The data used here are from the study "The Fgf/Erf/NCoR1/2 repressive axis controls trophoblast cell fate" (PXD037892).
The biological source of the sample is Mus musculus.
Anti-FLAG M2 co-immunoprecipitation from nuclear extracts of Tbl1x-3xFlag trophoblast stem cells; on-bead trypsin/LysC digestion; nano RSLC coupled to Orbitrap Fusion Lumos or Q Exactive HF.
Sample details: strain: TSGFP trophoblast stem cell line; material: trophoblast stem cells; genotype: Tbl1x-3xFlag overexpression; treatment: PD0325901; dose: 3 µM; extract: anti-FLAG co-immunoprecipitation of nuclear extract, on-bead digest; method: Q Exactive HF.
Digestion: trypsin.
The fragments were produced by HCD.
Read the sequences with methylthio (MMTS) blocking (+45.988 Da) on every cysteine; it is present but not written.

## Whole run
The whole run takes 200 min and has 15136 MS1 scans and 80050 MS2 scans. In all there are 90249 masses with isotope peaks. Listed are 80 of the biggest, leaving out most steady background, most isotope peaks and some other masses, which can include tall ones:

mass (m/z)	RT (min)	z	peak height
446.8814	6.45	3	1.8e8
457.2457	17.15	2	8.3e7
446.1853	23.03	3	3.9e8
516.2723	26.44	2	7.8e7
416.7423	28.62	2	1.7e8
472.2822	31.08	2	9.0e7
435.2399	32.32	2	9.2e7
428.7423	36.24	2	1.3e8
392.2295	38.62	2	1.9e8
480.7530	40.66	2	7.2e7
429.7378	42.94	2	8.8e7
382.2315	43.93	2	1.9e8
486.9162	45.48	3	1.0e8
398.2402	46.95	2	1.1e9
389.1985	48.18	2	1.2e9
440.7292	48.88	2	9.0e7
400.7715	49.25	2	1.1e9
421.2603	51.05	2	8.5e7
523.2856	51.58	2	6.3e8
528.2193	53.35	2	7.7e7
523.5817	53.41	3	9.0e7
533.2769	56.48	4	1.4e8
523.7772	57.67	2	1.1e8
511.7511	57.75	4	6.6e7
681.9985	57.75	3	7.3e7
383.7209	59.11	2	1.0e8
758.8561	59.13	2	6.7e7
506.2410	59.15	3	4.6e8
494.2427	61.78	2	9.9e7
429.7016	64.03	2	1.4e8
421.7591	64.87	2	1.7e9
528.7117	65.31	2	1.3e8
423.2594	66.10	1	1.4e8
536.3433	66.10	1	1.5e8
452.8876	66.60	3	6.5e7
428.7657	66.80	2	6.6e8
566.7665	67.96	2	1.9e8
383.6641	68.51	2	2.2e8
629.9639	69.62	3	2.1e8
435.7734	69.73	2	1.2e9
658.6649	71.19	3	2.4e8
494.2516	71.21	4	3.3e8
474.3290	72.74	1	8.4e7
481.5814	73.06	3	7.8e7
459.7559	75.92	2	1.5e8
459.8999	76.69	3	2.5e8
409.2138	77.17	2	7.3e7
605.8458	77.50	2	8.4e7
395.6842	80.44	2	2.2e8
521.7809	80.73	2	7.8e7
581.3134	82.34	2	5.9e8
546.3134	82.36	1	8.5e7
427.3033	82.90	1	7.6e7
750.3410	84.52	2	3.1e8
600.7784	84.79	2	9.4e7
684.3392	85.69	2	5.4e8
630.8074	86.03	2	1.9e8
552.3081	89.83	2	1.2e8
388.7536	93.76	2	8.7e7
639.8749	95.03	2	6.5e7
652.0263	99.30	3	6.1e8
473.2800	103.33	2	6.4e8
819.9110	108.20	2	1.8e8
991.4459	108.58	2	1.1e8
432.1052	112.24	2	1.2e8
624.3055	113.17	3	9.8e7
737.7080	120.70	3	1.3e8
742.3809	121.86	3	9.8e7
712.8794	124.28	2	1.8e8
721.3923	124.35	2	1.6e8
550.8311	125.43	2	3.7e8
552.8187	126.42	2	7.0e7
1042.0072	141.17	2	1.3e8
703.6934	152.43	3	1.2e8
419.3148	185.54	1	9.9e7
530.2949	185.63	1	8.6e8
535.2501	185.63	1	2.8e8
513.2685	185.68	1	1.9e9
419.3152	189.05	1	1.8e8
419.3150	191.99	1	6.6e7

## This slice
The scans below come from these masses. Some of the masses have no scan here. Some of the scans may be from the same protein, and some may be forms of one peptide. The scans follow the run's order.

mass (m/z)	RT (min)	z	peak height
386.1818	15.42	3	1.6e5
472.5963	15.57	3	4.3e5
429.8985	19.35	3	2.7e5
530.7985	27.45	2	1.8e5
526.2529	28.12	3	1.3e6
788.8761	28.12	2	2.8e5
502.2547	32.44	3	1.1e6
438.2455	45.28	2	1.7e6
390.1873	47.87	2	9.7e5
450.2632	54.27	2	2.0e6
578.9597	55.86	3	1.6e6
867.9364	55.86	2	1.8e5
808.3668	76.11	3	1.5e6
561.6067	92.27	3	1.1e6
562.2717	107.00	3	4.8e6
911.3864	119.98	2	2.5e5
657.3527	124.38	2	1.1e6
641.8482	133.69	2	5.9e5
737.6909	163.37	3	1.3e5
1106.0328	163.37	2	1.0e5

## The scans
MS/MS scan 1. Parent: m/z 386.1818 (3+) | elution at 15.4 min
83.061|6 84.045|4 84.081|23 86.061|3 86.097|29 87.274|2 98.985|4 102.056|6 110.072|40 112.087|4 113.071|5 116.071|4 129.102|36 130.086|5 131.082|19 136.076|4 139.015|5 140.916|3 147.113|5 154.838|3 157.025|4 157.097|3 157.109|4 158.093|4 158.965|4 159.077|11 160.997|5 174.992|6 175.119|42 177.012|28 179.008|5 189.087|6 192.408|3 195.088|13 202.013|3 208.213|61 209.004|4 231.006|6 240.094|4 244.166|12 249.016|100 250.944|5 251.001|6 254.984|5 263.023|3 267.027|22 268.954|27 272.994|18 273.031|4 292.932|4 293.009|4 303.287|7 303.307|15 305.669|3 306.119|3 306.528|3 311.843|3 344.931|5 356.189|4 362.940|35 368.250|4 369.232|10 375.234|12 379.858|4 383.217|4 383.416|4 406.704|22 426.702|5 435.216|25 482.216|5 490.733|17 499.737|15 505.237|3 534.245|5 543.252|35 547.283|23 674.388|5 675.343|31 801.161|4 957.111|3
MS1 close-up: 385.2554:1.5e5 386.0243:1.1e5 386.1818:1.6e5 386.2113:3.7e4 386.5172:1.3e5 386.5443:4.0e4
Fragment annotation: {"84.045": "immonium E-H2O", "86.097": "immonium L/I", "102.056": "immonium E", "110.072": "immonium H", "112.087": "immonium R-NH3", "131.082": "a2", "157.109": "y1-H2O", "158.093": "y1-NH3", "159.077": "b2", "175.119": "y1", "375.234": "y3", "406.704": "y7^2", "426.702": "y8-NH3^2", "435.216": "y8^2", "490.733": "y9-H2O^2", "499.737": "y9^2", "534.245": "y10-H2O^2", "543.252": "y10^2", "547.283": "y5", "675.343": "y6"}
Best match: ASEGHQGDSLR, probability 0.99

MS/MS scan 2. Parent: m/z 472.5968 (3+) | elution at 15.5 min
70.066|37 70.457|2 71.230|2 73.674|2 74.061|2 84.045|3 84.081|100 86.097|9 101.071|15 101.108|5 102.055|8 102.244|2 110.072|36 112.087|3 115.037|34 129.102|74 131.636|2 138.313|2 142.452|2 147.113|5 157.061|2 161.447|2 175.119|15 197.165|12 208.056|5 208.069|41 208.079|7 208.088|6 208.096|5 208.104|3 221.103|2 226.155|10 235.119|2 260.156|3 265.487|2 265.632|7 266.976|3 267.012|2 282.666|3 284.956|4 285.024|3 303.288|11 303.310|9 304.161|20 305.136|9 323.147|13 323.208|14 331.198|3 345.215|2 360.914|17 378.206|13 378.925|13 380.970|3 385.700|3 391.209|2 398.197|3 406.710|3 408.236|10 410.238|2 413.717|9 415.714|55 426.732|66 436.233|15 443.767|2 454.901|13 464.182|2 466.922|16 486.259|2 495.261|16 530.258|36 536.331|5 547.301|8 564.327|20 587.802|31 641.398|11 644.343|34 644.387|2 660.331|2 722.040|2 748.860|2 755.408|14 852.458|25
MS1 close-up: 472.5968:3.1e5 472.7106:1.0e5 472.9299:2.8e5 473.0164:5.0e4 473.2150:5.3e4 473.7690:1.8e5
Fragment annotation: {"70.066": "immonium P", "84.045": "immonium E-H2O", "84.081": "immonium K-NH3", "86.097": "immonium L/I", "101.071": "immonium Q", "101.108": "a1", "102.055": "immonium E", "110.072": "immonium H", "112.087": "immonium R-NH3", "175.119": "y1", "226.155": "internal PK", "235.119": "internal HP", "265.632": "y4^2", "282.666": "b5^2", "304.161": "y2", "323.147": "internal GQH", "323.208": "internal PPK", "378.206": "y6^2", "410.238": "b4-NH3", "426.732": "y7^2", "436.233": "internal LGQH", "443.767": "b8^2", "466.922": "precursor-NH3^3", "486.259": "y8-H2O^2", "495.261": "y8^2", "530.258": "y4", "536.331": "a5", "547.301": "b5-NH3", "564.327": "b5", "587.802": "y10^2", "644.343": "y11^2", "755.408": "y6", "852.458": "y7"}
Best match: KLGQHPPKPEER, probability 0.99

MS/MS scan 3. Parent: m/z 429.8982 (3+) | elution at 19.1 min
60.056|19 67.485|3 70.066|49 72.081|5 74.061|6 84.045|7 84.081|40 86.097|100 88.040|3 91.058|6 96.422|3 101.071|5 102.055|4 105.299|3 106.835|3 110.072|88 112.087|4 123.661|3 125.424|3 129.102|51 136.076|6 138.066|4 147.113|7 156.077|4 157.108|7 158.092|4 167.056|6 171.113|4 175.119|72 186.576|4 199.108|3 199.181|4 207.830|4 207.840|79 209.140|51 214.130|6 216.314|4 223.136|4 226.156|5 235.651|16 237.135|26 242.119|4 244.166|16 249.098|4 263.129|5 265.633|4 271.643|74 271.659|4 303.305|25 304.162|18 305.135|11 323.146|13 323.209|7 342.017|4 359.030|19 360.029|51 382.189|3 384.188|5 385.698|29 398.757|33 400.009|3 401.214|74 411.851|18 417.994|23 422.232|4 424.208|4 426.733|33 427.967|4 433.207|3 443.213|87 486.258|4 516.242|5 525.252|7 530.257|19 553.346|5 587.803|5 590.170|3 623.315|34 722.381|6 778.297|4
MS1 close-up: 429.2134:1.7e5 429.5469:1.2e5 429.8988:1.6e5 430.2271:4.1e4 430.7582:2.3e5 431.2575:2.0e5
Against scan 2, this peptide measures about 128.10 Da lighter. Shared peaks include that scan's y1, y2, y4, y4^2, y7^2 and y10^2.
Fragment annotation: {"70.066": "immonium P", "84.045": "immonium E-H2O", "84.081": "immonium K-NH3", "86.097": "immonium L/I", "101.071": "immonium Q", "102.055": "immonium E", "110.072": "immonium H", "112.087": "immonium R-NH3", "157.108": "y1-H2O", "158.092": "y1-NH3", "171.113": "b2", "175.119": "y1", "265.633": "y4^2", "304.162": "y2", "323.146": "internal GQH", "323.209": "internal PPK", "426.733": "y7^2", "433.207": "y3", "486.258": "y8-H2O^2", "530.257": "y4", "587.803": "y10^2"}
Best match: LGQHPPKPEER, probability 0.99

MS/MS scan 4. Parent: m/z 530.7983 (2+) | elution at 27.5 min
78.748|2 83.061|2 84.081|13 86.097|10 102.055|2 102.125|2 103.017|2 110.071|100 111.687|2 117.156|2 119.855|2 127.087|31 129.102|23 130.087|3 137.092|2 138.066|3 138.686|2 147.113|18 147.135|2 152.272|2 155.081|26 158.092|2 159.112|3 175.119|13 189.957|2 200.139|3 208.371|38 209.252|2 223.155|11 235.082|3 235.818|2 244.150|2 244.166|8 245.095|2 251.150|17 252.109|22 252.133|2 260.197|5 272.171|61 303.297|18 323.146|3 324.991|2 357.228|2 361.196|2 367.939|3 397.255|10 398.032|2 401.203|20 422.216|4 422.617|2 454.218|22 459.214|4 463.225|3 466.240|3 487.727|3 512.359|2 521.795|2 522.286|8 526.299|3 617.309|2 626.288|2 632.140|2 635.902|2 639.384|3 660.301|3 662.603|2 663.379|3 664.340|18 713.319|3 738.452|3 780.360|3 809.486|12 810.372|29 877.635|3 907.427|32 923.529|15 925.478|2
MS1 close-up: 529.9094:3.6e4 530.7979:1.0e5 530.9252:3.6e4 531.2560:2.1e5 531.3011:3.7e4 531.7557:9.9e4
Fragment annotation: {"84.081": "immonium K-NH3", "86.097": "immonium L/I", "102.055": "immonium E", "110.071": "immonium H", "129.102": "y1-H2O", "130.087": "y1-NH3", "147.113": "y1", "235.082": "b2-NH3", "252.109": "b2", "260.197": "y2", "323.146": "b3", "397.255": "y3", "401.203": "b7^2", "422.216": "b4", "521.795": "precursor-H2O^2", "522.286": "precursor-NH3^2", "526.299": "y4", "639.384": "y5", "664.340": "b6", "738.452": "y6", "809.486": "y7", "923.529": "y8"}
Best match: HNAVIEHLK, probability 0.99

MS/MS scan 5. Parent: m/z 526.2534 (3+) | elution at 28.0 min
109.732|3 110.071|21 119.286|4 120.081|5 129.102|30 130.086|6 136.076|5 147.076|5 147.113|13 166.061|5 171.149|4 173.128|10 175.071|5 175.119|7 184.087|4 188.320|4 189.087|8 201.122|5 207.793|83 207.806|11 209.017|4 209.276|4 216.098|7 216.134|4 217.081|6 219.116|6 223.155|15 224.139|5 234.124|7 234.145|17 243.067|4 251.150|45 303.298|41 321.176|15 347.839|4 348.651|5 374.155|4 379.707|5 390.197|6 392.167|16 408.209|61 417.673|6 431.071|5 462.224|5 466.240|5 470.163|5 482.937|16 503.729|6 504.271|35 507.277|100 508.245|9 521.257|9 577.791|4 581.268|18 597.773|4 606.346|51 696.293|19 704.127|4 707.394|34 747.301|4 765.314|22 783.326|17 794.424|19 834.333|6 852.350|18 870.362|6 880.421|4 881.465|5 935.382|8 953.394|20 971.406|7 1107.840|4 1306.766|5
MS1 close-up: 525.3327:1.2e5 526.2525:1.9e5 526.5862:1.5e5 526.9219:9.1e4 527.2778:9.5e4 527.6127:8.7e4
Fragment annotation: {"110.071": "immonium H", "129.102": "y1-H2O", "130.086": "y1-NH3", "147.076": "internal SS-CO", "147.113": "y1", "173.128": "internal TV-CO", "175.071": "internal SS", "189.087": "internal ST", "201.122": "internal TV", "216.098": "internal SQ", "216.134": "y2-H2O", "223.155": "a2", "234.145": "y2", "251.150": "b2", "321.176": "y3", "348.651": "b6^2", "390.197": "y4-H2O", "392.167": "b7^2", "408.209": "y4", "466.240": "b4", "507.277": "y5", "581.268": "b5", "606.346": "y6", "696.293": "b6", "707.394": "y7", "765.314": "b7-H2O", "783.326": "b7", "794.424": "y8", "852.350": "b8-H2O", "870.362": "b8", "881.465": "y9", "953.394": "b9-H2O", "971.406": "b9"}
Best match: LHSQDDSSTVVSSSK, probability 0.99

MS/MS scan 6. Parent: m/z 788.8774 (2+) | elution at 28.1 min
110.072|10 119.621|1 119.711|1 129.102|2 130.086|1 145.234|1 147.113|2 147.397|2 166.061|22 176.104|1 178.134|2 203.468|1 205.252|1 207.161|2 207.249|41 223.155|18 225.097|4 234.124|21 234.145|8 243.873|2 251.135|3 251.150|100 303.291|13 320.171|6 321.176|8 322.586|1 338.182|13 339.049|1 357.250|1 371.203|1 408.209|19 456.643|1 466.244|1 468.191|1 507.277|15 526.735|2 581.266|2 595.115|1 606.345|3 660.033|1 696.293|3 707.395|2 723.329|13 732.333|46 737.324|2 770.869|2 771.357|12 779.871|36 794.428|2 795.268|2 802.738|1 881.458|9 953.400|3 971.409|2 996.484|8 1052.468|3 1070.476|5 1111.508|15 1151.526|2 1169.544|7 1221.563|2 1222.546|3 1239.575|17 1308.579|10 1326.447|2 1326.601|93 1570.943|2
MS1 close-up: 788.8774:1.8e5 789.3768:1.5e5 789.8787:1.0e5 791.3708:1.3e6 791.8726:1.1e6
The same neutral mass as scan 5, in a different charge state and at about the same time. Recurring here: scan 5's y2, y3, y4, y5, y6, y7, y8 and y9.
Fragment annotation: {"110.072": "immonium H", "129.102": "y1-H2O", "130.086": "y1-NH3", "147.113": "y1", "223.155": "a2", "225.097": "internal HS", "234.145": "y2", "251.150": "b2", "320.171": "b3-H2O", "321.176": "y3", "338.182": "b3", "408.209": "y4", "466.244": "b4", "507.277": "y5", "526.735": "b10-H2O^2", "581.266": "b5", "606.345": "y6", "696.293": "b6", "707.395": "y7", "723.329": "y14-H2O^2", "732.333": "y14^2", "779.871": "precursor-H2O^2", "794.428": "y8", "881.458": "y9", "953.400": "b9-H2O", "971.409": "b9", "996.484": "y10", "1052.468": "b10-H2O", "1070.476": "b10", "1111.508": "y11", "1151.526": "b11-H2O", "1169.544": "b11", "1221.563": "y12-H2O", "1222.546": "y12-NH3", "1239.575": "y12", "1308.579": "y13-H2O", "1326.601": "y13"}
Best match: LHSQDDSSTVVSSSK, probability 0.99

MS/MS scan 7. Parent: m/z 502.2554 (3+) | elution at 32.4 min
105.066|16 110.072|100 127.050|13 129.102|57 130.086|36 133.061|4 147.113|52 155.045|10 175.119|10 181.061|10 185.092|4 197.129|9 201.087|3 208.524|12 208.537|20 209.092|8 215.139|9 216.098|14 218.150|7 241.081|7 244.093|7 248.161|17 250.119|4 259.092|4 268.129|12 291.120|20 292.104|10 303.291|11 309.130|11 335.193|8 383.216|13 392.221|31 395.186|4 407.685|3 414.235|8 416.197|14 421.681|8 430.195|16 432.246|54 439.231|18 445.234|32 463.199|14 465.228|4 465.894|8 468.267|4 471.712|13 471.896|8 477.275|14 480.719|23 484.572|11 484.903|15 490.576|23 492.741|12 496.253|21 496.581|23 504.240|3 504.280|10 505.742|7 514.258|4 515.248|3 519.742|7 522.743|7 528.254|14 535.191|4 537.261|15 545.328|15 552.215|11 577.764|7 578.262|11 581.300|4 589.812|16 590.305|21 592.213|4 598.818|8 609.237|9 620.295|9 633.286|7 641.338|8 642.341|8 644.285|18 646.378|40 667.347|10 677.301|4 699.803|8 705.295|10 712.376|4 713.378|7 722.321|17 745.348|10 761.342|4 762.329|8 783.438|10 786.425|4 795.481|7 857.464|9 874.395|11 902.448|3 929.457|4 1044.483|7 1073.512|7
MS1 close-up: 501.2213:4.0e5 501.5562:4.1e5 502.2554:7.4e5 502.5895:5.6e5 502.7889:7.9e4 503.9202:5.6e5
Fragment annotation: {"110.072": "immonium H", "129.102": "y1-H2O", "130.086": "y1-NH3", "147.113": "y1", "155.045": "b2-NH3", "185.092": "internal PS", "197.129": "internal TL-H2O", "215.139": "internal TL", "216.098": "internal QD-CO", "244.093": "internal QD", "248.161": "y2", "291.120": "b3-H2O", "292.104": "b3-NH3", "309.130": "b3", "335.193": "y3", "383.216": "y7-H2O^2", "392.221": "y7^2", "414.235": "y4-H2O", "421.681": "b8-NH3^2", "430.195": "b8^2", "432.246": "y4", "445.234": "y12^3", "468.267": "y9-H2O^2", "471.712": "b9-H2O^2", "477.275": "y9^2", "480.719": "b9^2", "496.253": "precursor-H2O^3", "496.581": "precursor-NH3^3", "528.254": "b10-H2O^2", "535.191": "b5-NH3", "537.261": "b10^2", "545.328": "y5", "552.215": "b5", "589.812": "y11-H2O^2", "590.305": "y11-NH3^2", "592.213": "b6-NH3", "598.818": "y11^2", "609.237": "b6", "620.295": "b12-H2O^2", "646.378": "y6", "667.347": "y12^2", "705.295": "b7-NH3", "722.321": "b7", "783.438": "y7", "1073.512": "b10"}
Best match: GNHQDGLHTLPSTK, probability 0.99

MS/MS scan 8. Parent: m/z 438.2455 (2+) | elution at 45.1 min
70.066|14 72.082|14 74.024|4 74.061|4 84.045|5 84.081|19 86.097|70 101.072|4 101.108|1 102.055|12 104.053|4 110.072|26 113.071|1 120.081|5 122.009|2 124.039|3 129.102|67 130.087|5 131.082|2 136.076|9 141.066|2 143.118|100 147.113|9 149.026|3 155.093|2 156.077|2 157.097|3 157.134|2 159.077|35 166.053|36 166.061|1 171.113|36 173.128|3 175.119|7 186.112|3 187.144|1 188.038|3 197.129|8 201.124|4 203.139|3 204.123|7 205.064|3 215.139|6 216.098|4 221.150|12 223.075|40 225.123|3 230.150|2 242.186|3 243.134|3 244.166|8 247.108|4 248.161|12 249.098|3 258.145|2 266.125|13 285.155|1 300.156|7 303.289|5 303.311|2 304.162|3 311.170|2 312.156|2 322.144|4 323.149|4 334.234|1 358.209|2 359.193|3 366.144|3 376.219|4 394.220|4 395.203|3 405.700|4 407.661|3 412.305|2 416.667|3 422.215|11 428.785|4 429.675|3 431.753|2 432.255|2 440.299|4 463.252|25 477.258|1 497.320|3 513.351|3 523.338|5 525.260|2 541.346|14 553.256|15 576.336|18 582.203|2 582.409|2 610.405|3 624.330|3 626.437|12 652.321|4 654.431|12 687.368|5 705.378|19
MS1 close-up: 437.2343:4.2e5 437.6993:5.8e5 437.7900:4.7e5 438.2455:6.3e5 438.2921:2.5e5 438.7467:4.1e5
Fragment annotation: {"74.061": "immonium T", "84.045": "immonium E-H2O", "84.081": "immonium K-NH3", "86.097": "immonium L/I", "101.072": "immonium Q", "101.108": "immonium K", "102.055": "immonium E", "129.102": "y1-H2O", "130.087": "y1-NH3", "143.118": "a2", "147.113": "y1", "171.113": "b2", "230.150": "y2-H2O", "248.161": "y2", "300.156": "b3", "358.209": "y3-H2O", "359.193": "y3-NH3", "376.219": "y3", "463.252": "y4", "576.336": "y5", "687.368": "y6-H2O", "705.378": "y6"}
Best match: GLELSQTK, probability 0.99

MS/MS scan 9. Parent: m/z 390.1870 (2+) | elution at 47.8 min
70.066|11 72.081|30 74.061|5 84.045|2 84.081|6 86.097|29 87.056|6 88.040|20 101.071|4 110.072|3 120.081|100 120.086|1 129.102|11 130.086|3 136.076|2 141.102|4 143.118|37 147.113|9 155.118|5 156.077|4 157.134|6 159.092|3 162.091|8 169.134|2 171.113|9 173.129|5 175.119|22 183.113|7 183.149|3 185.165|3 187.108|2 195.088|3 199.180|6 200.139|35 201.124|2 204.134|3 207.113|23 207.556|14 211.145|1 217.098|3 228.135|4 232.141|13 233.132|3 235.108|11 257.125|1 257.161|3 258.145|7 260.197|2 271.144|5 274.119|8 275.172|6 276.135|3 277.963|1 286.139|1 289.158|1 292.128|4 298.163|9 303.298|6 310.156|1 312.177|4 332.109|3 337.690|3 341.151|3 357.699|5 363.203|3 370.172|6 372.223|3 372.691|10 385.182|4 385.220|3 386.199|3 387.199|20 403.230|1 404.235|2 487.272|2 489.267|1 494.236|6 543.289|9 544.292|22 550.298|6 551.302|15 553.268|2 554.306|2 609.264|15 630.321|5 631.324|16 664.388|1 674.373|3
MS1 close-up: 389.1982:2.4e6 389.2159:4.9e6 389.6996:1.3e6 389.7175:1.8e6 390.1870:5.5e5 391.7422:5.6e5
Fragment annotation: {"72.081": "immonium V", "88.040": "immonium D", "120.081": "immonium F", "143.118": "a2", "171.113": "b2", "175.119": "y1", "232.141": "y2", "258.145": "a3", "286.139": "b3", "494.236": "y4", "609.264": "y5"}
Best match: AVDFDGR, probability 0.80

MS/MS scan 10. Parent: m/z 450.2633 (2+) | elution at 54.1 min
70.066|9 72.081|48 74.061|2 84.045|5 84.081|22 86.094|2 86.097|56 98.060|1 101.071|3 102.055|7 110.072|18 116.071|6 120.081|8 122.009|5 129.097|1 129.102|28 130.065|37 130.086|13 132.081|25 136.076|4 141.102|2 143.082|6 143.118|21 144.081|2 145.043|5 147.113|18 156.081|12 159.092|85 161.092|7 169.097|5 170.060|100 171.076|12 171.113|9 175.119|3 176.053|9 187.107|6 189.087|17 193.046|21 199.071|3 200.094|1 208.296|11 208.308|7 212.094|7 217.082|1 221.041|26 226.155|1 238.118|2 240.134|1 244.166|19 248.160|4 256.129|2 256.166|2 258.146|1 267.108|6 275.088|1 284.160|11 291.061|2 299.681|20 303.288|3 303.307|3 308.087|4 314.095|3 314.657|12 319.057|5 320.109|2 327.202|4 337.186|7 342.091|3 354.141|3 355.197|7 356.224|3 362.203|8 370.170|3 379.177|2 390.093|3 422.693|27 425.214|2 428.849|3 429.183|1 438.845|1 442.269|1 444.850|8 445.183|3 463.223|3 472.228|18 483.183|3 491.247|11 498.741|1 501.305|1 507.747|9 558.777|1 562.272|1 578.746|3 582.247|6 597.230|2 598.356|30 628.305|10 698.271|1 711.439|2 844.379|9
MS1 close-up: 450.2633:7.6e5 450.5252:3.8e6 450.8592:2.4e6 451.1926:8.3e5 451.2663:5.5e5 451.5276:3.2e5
Fragment annotation: {"70.066": "immonium P", "72.081": "immonium V", "74.061": "immonium T", "84.081": "immonium K-NH3", "86.097": "immonium L/I", "129.102": "y1-H2O", "130.086": "y1-NH3", "147.113": "y1", "161.092": "a2", "171.076": "b2-H2O", "189.087": "b2", "226.155": "y2-H2O", "238.118": "internal PAS-H2O", "240.134": "internal ASV-H2O", "244.166": "y2", "256.129": "internal PAS", "258.146": "internal ASV", "284.160": "b3-H2O", "299.681": "y6^2", "355.197": "internal PASV", "356.224": "y7^2", "501.305": "y5", "598.356": "y6", "711.439": "y7"}
Best match: STLPASVPK, probability 0.98
Probable second peptide in the scan: WCAVSEHENTK [z=3] - y2 248.160, y3 362.203, y4 491.247, y5 628.305, y7 844.379

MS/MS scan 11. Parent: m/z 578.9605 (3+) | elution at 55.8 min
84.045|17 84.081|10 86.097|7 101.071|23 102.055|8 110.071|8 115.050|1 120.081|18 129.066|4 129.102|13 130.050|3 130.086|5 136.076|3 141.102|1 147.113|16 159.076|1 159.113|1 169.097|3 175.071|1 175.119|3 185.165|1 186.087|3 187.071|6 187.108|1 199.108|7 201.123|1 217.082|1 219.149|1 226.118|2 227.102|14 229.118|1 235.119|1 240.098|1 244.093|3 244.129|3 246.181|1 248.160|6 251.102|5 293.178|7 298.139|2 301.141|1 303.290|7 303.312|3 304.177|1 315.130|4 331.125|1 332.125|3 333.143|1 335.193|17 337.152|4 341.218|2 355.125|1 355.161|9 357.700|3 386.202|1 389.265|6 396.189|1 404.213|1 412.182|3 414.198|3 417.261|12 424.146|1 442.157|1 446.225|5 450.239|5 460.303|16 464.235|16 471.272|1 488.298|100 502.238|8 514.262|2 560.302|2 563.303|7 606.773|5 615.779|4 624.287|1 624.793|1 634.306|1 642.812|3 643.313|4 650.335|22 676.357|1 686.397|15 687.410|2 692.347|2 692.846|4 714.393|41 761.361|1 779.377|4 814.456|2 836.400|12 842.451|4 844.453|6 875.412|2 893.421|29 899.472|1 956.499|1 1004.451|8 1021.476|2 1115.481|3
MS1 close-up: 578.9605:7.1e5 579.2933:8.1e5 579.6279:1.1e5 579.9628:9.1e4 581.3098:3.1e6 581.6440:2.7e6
Fragment annotation: {"84.045": "immonium E-H2O", "84.081": "immonium K-NH3", "86.097": "immonium L/I", "101.071": "immonium Q", "102.055": "immonium E", "115.050": "internal GG", "120.081": "immonium F", "129.102": "y1-H2O", "130.086": "y1-NH3", "141.102": "internal AP-CO", "147.113": "y1", "159.076": "internal GE-CO", "159.113": "internal SV-CO", "169.097": "internal AP", "186.087": "internal QG", "187.071": "internal GE", "187.108": "internal SV", "199.108": "internal PE-CO", "201.123": "internal VE-CO", "217.082": "internal ES", "227.102": "internal PE", "229.118": "internal VE", "244.093": "internal GGE", "248.160": "y2", "293.178": "b5^2", "298.139": "internal APE", "304.177": "b2", "315.130": "internal EQG", "331.125": "internal GGES", "335.193": "y3", "337.152": "internal PEQ-H2O", "355.161": "internal PEQ", "357.700": "b6^2", "389.265": "a3", "412.182": "internal PEQG", "417.261": "b3", "446.225": "y4-H2O", "450.239": "b8^2", "460.303": "a4", "464.235": "y4", "471.272": "b4-NH3", "488.298": "b4", "502.238": "y10-H2O^2", "563.303": "y5", "615.779": "y12-NH3^2", "624.287": "y12^2", "624.793": "y12^2 iso1", "650.335": "y6", "686.397": "a6", "714.393": "b6", "761.361": "y7-H2O", "779.377": "y7", "814.456": "a7", "836.400": "y8", "842.451": "b7", "875.412": "y9-H2O", "893.421": "y9", "899.472": "b8", "956.499": "b9", "1004.451": "y10-NH3", "1021.476": "y10"}
Best match: RFIAPEQGGESVESTK, probability 0.99

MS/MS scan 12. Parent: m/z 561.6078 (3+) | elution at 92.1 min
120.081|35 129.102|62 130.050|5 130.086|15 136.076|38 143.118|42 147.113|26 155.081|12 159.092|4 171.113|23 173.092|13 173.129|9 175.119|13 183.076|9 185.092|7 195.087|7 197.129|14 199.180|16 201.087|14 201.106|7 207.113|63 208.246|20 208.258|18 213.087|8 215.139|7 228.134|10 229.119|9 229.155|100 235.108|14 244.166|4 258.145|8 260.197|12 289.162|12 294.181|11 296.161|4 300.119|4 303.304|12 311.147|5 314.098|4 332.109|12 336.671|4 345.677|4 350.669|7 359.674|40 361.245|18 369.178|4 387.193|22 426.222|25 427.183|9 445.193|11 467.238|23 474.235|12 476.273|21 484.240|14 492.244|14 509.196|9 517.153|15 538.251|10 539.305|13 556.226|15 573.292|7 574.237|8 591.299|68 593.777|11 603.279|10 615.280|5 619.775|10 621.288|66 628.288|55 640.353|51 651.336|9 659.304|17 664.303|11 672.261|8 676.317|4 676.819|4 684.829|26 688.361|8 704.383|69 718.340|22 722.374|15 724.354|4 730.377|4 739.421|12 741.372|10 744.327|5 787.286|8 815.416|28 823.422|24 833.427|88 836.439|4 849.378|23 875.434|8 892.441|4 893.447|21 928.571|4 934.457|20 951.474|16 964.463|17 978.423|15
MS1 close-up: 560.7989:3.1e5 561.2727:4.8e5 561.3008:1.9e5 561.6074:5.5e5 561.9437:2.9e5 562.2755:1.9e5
Fragment annotation: {"120.081": "immonium F", "129.102": "y1-H2O", "130.086": "y1-NH3", "147.113": "y1", "207.113": "a2", "235.108": "b2", "260.197": "y2", "311.147": "b5^2", "314.098": "internal DDT-H2O", "332.109": "internal DDT", "350.669": "b6-H2O^2", "359.674": "b6^2", "361.245": "y3", "445.193": "internal IDDT", "474.235": "b4-H2O", "476.273": "y4", "484.240": "internal KEEP", "492.244": "b4", "573.292": "y5-H2O", "591.299": "y5", "603.279": "b5-H2O", "621.288": "b5", "704.383": "y6", "718.340": "b6", "724.354": "y12^2", "815.416": "y7-H2O", "833.427": "y7", "849.378": "b7", "964.463": "y8", "978.423": "b8"}
Best match: SFKEEPMEIDDTIK with an M+1 precursor, probability 0.99

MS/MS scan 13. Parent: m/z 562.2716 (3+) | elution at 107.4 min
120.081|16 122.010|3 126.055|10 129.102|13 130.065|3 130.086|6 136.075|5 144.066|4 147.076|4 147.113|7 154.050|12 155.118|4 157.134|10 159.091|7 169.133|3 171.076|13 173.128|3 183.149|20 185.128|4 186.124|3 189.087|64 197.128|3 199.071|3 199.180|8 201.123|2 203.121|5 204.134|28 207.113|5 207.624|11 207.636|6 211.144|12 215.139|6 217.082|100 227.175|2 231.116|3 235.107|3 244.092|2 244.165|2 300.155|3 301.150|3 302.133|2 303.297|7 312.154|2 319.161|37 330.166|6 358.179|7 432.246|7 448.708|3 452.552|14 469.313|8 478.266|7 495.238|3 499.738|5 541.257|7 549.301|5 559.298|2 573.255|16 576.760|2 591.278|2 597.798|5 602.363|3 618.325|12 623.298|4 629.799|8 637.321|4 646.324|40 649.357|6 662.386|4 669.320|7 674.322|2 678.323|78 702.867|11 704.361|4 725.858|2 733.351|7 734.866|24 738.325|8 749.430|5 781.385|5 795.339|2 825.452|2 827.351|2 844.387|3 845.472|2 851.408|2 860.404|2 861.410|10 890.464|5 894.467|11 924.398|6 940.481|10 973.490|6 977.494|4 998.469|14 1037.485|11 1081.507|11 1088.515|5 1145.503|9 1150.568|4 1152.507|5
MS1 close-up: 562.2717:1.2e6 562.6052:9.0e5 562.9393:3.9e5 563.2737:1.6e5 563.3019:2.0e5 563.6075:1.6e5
Fragment annotation: -
Best match: none found

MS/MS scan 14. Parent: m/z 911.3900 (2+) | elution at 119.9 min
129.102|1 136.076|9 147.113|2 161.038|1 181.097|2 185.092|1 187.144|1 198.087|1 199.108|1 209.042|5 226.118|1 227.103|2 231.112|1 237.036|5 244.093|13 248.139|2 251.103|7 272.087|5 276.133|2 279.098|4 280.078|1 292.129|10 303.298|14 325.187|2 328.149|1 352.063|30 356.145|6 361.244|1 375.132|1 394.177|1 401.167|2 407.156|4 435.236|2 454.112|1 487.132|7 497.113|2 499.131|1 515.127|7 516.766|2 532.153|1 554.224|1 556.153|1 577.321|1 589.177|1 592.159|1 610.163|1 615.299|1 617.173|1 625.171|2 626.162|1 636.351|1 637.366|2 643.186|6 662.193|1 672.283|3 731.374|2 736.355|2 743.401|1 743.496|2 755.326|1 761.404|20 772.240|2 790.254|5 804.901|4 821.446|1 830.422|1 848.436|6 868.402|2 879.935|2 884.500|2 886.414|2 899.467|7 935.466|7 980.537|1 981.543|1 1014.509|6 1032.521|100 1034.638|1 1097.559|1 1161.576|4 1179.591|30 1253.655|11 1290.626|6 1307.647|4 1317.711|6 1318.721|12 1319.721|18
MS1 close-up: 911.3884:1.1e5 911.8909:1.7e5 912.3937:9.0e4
Fragment annotation: {"129.102": "y1-H2O", "136.076": "immonium Y", "147.113": "y1", "185.092": "internal PS", "209.042": "a2", "237.036": "b2", "248.139": "internal QF-CO", "251.103": "internal DY-CO", "276.133": "internal QF", "279.098": "internal DY", "292.129": "internal YQ", "352.063": "b3", "361.244": "y3", "401.167": "internal PSTD", "407.156": "internal DYQ", "487.132": "a4", "497.113": "b4-H2O", "515.127": "b4", "516.766": "y10^2", "554.224": "internal DYQF", "556.153": "internal CDYQ", "577.321": "y5", "615.299": "internal PSTDTL", "625.171": "b5-H2O", "626.162": "b5-NH3", "643.186": "b5", "761.404": "y7", "772.240": "b6-H2O", "790.254": "b6", "830.422": "y8-H2O", "848.436": "y8", "935.466": "y9", "1014.509": "y10-H2O", "1032.521": "y10", "1161.576": "y11-H2O", "1179.591": "y11", "1290.626": "y12-NH3", "1307.647": "y12"}
Best match: SCDYQFPSSPSTDTLK, probability 0.99

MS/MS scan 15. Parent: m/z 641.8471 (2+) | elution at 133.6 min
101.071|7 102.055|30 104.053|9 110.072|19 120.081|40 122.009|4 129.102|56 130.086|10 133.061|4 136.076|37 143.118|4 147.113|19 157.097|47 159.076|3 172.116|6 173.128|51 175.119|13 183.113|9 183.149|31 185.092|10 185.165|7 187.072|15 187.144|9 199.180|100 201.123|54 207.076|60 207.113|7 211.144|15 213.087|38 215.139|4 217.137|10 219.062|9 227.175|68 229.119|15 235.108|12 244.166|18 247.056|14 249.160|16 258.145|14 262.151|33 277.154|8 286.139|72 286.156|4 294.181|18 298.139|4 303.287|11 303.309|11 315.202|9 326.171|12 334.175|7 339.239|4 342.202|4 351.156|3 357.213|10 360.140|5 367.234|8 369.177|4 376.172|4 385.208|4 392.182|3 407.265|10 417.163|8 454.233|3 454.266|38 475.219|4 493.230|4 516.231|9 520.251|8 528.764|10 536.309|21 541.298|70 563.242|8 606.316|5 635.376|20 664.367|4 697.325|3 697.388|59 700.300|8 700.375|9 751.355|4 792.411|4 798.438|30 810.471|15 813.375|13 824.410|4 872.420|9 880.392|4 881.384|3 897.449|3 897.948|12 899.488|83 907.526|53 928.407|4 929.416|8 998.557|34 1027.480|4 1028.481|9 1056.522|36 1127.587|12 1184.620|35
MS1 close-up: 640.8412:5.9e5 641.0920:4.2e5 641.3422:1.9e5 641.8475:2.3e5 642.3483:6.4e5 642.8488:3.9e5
Fragment annotation: {"102.055": "immonium E", "129.102": "y1-H2O", "130.086": "y1-NH3", "147.113": "y1", "199.180": "a2", "227.175": "b2", "244.166": "y2", "298.139": "internal PEA", "315.202": "y3", "326.171": "internal VPE", "360.140": "internal ICP", "367.234": "internal PIGV", "376.172": "b3", "417.163": "internal CPIG", "454.266": "y9^2", "520.251": "y10-NH3^2", "528.764": "y10^2", "541.298": "y5", "697.388": "y7", "810.471": "y8", "907.526": "y9", "1056.522": "y10"}
Best match: IICPIGVPEAPK, probability 0.99
Probable second peptide in the scan: VGEVTYVELFK [z=2] - b2 157.097, b3 286.139, y2 294.181, b4 385.208, y3 407.265, y4 536.309, y5 635.376, y6 798.438, y7 899.488, y8 998.557, y10 1184.620

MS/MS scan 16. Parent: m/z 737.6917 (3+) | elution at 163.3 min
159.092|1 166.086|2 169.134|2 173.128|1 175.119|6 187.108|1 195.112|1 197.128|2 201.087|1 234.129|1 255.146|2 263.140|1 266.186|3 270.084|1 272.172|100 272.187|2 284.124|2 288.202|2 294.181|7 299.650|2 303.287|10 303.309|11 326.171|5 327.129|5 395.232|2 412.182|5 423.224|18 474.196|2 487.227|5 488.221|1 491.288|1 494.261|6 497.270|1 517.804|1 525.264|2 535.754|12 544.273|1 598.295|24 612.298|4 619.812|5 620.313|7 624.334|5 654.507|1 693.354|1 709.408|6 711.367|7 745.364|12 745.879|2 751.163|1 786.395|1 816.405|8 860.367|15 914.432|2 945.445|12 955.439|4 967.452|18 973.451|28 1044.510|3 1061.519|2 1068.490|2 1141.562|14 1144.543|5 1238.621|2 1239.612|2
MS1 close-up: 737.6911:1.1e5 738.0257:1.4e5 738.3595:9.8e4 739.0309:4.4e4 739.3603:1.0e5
Fragment annotation: {"169.134": "internal PV-CO", "175.119": "y1", "195.112": "internal PP", "197.128": "internal PV", "201.087": "internal EA", "255.146": "y2-NH3", "272.172": "y2", "284.124": "internal PGE", "294.181": "internal PPV", "299.650": "y5^2", "326.171": "internal PVE", "327.129": "internal PND", "412.182": "internal PGEQ", "423.224": "internal PPVE", "474.196": "internal FPND", "494.261": "internal PPVEA", "525.264": "internal PGEQL", "544.273": "internal PVEAF", "598.295": "y5", "612.298": "b6", "619.812": "y11^2", "620.313": "y11^2 iso1", "624.334": "internal PGEQLV", "693.354": "b7-H2O", "711.367": "b7", "745.364": "y6", "816.405": "y7", "860.367": "b8", "945.445": "y8", "955.439": "b9-H2O", "973.451": "b9", "1044.510": "y9", "1141.562": "y10", "1238.621": "y11"}
Best match: SPGEQLVCLPPVEAFPNDPR, probability 0.99

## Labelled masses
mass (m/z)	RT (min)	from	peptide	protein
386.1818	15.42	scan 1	ASEGHQGDSLR	Bptf
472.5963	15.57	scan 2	KLGQHPPKPEER	Bptf
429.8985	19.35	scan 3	LGQHPPKPEER	Bptf
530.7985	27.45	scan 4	HNAVIEHLK	Bptf
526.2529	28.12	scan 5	LHSQDDSSTVVSSSK	Bptf
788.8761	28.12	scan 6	LHSQDDSSTVVSSSK	Bptf
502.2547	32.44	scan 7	GNHQDGLHTLPSTK	Bptf
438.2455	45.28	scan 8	GLELSQTK	Bptf
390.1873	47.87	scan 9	AVDFDGR (uncertain)	Bptf, if the peptide is right
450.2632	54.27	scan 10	STLPASVPK	Bptf
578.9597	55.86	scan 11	RFIAPEQGGESVESTK	Bptf
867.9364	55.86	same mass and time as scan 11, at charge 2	RFIAPEQGGESVESTK	Bptf
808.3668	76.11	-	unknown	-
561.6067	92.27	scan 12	SFKEEPMEIDDTIK with an M+1 precursor	Bptf
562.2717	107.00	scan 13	unknown	-
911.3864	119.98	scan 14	SCDYQFPSSPSTDTLK	Tasor
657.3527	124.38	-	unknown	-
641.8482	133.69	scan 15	IICPIGVPEAPK	Bptf
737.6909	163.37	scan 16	SPGEQLVCLPPVEAFPNDPR	Tasor
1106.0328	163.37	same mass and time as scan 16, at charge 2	SPGEQLVCLPPVEAFPNDPR	Tasor

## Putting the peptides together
- Scans 1, 2, 3, 4, 5, 6, 7, 8, 10, 11, 12 and 15: 11 peptides of Bromodomain PHD finger transcription factor (Bptf, A2A654). These scans cover residues 1138-1151, 1239-1249, 1328-1335, 1364-1387, 1446-1461, 1487-1498, 1622-1635, 1968-1979 and 2657-2665 of its 3036 residues. Scan 9 may belong here too.
- Scans 14 and 16: 2 peptides of Isoform 2 of Protein TASOR (Tasor, Q69ZR9-2). These scans cover residues 928-947 and 954-969 of its 1498 residues.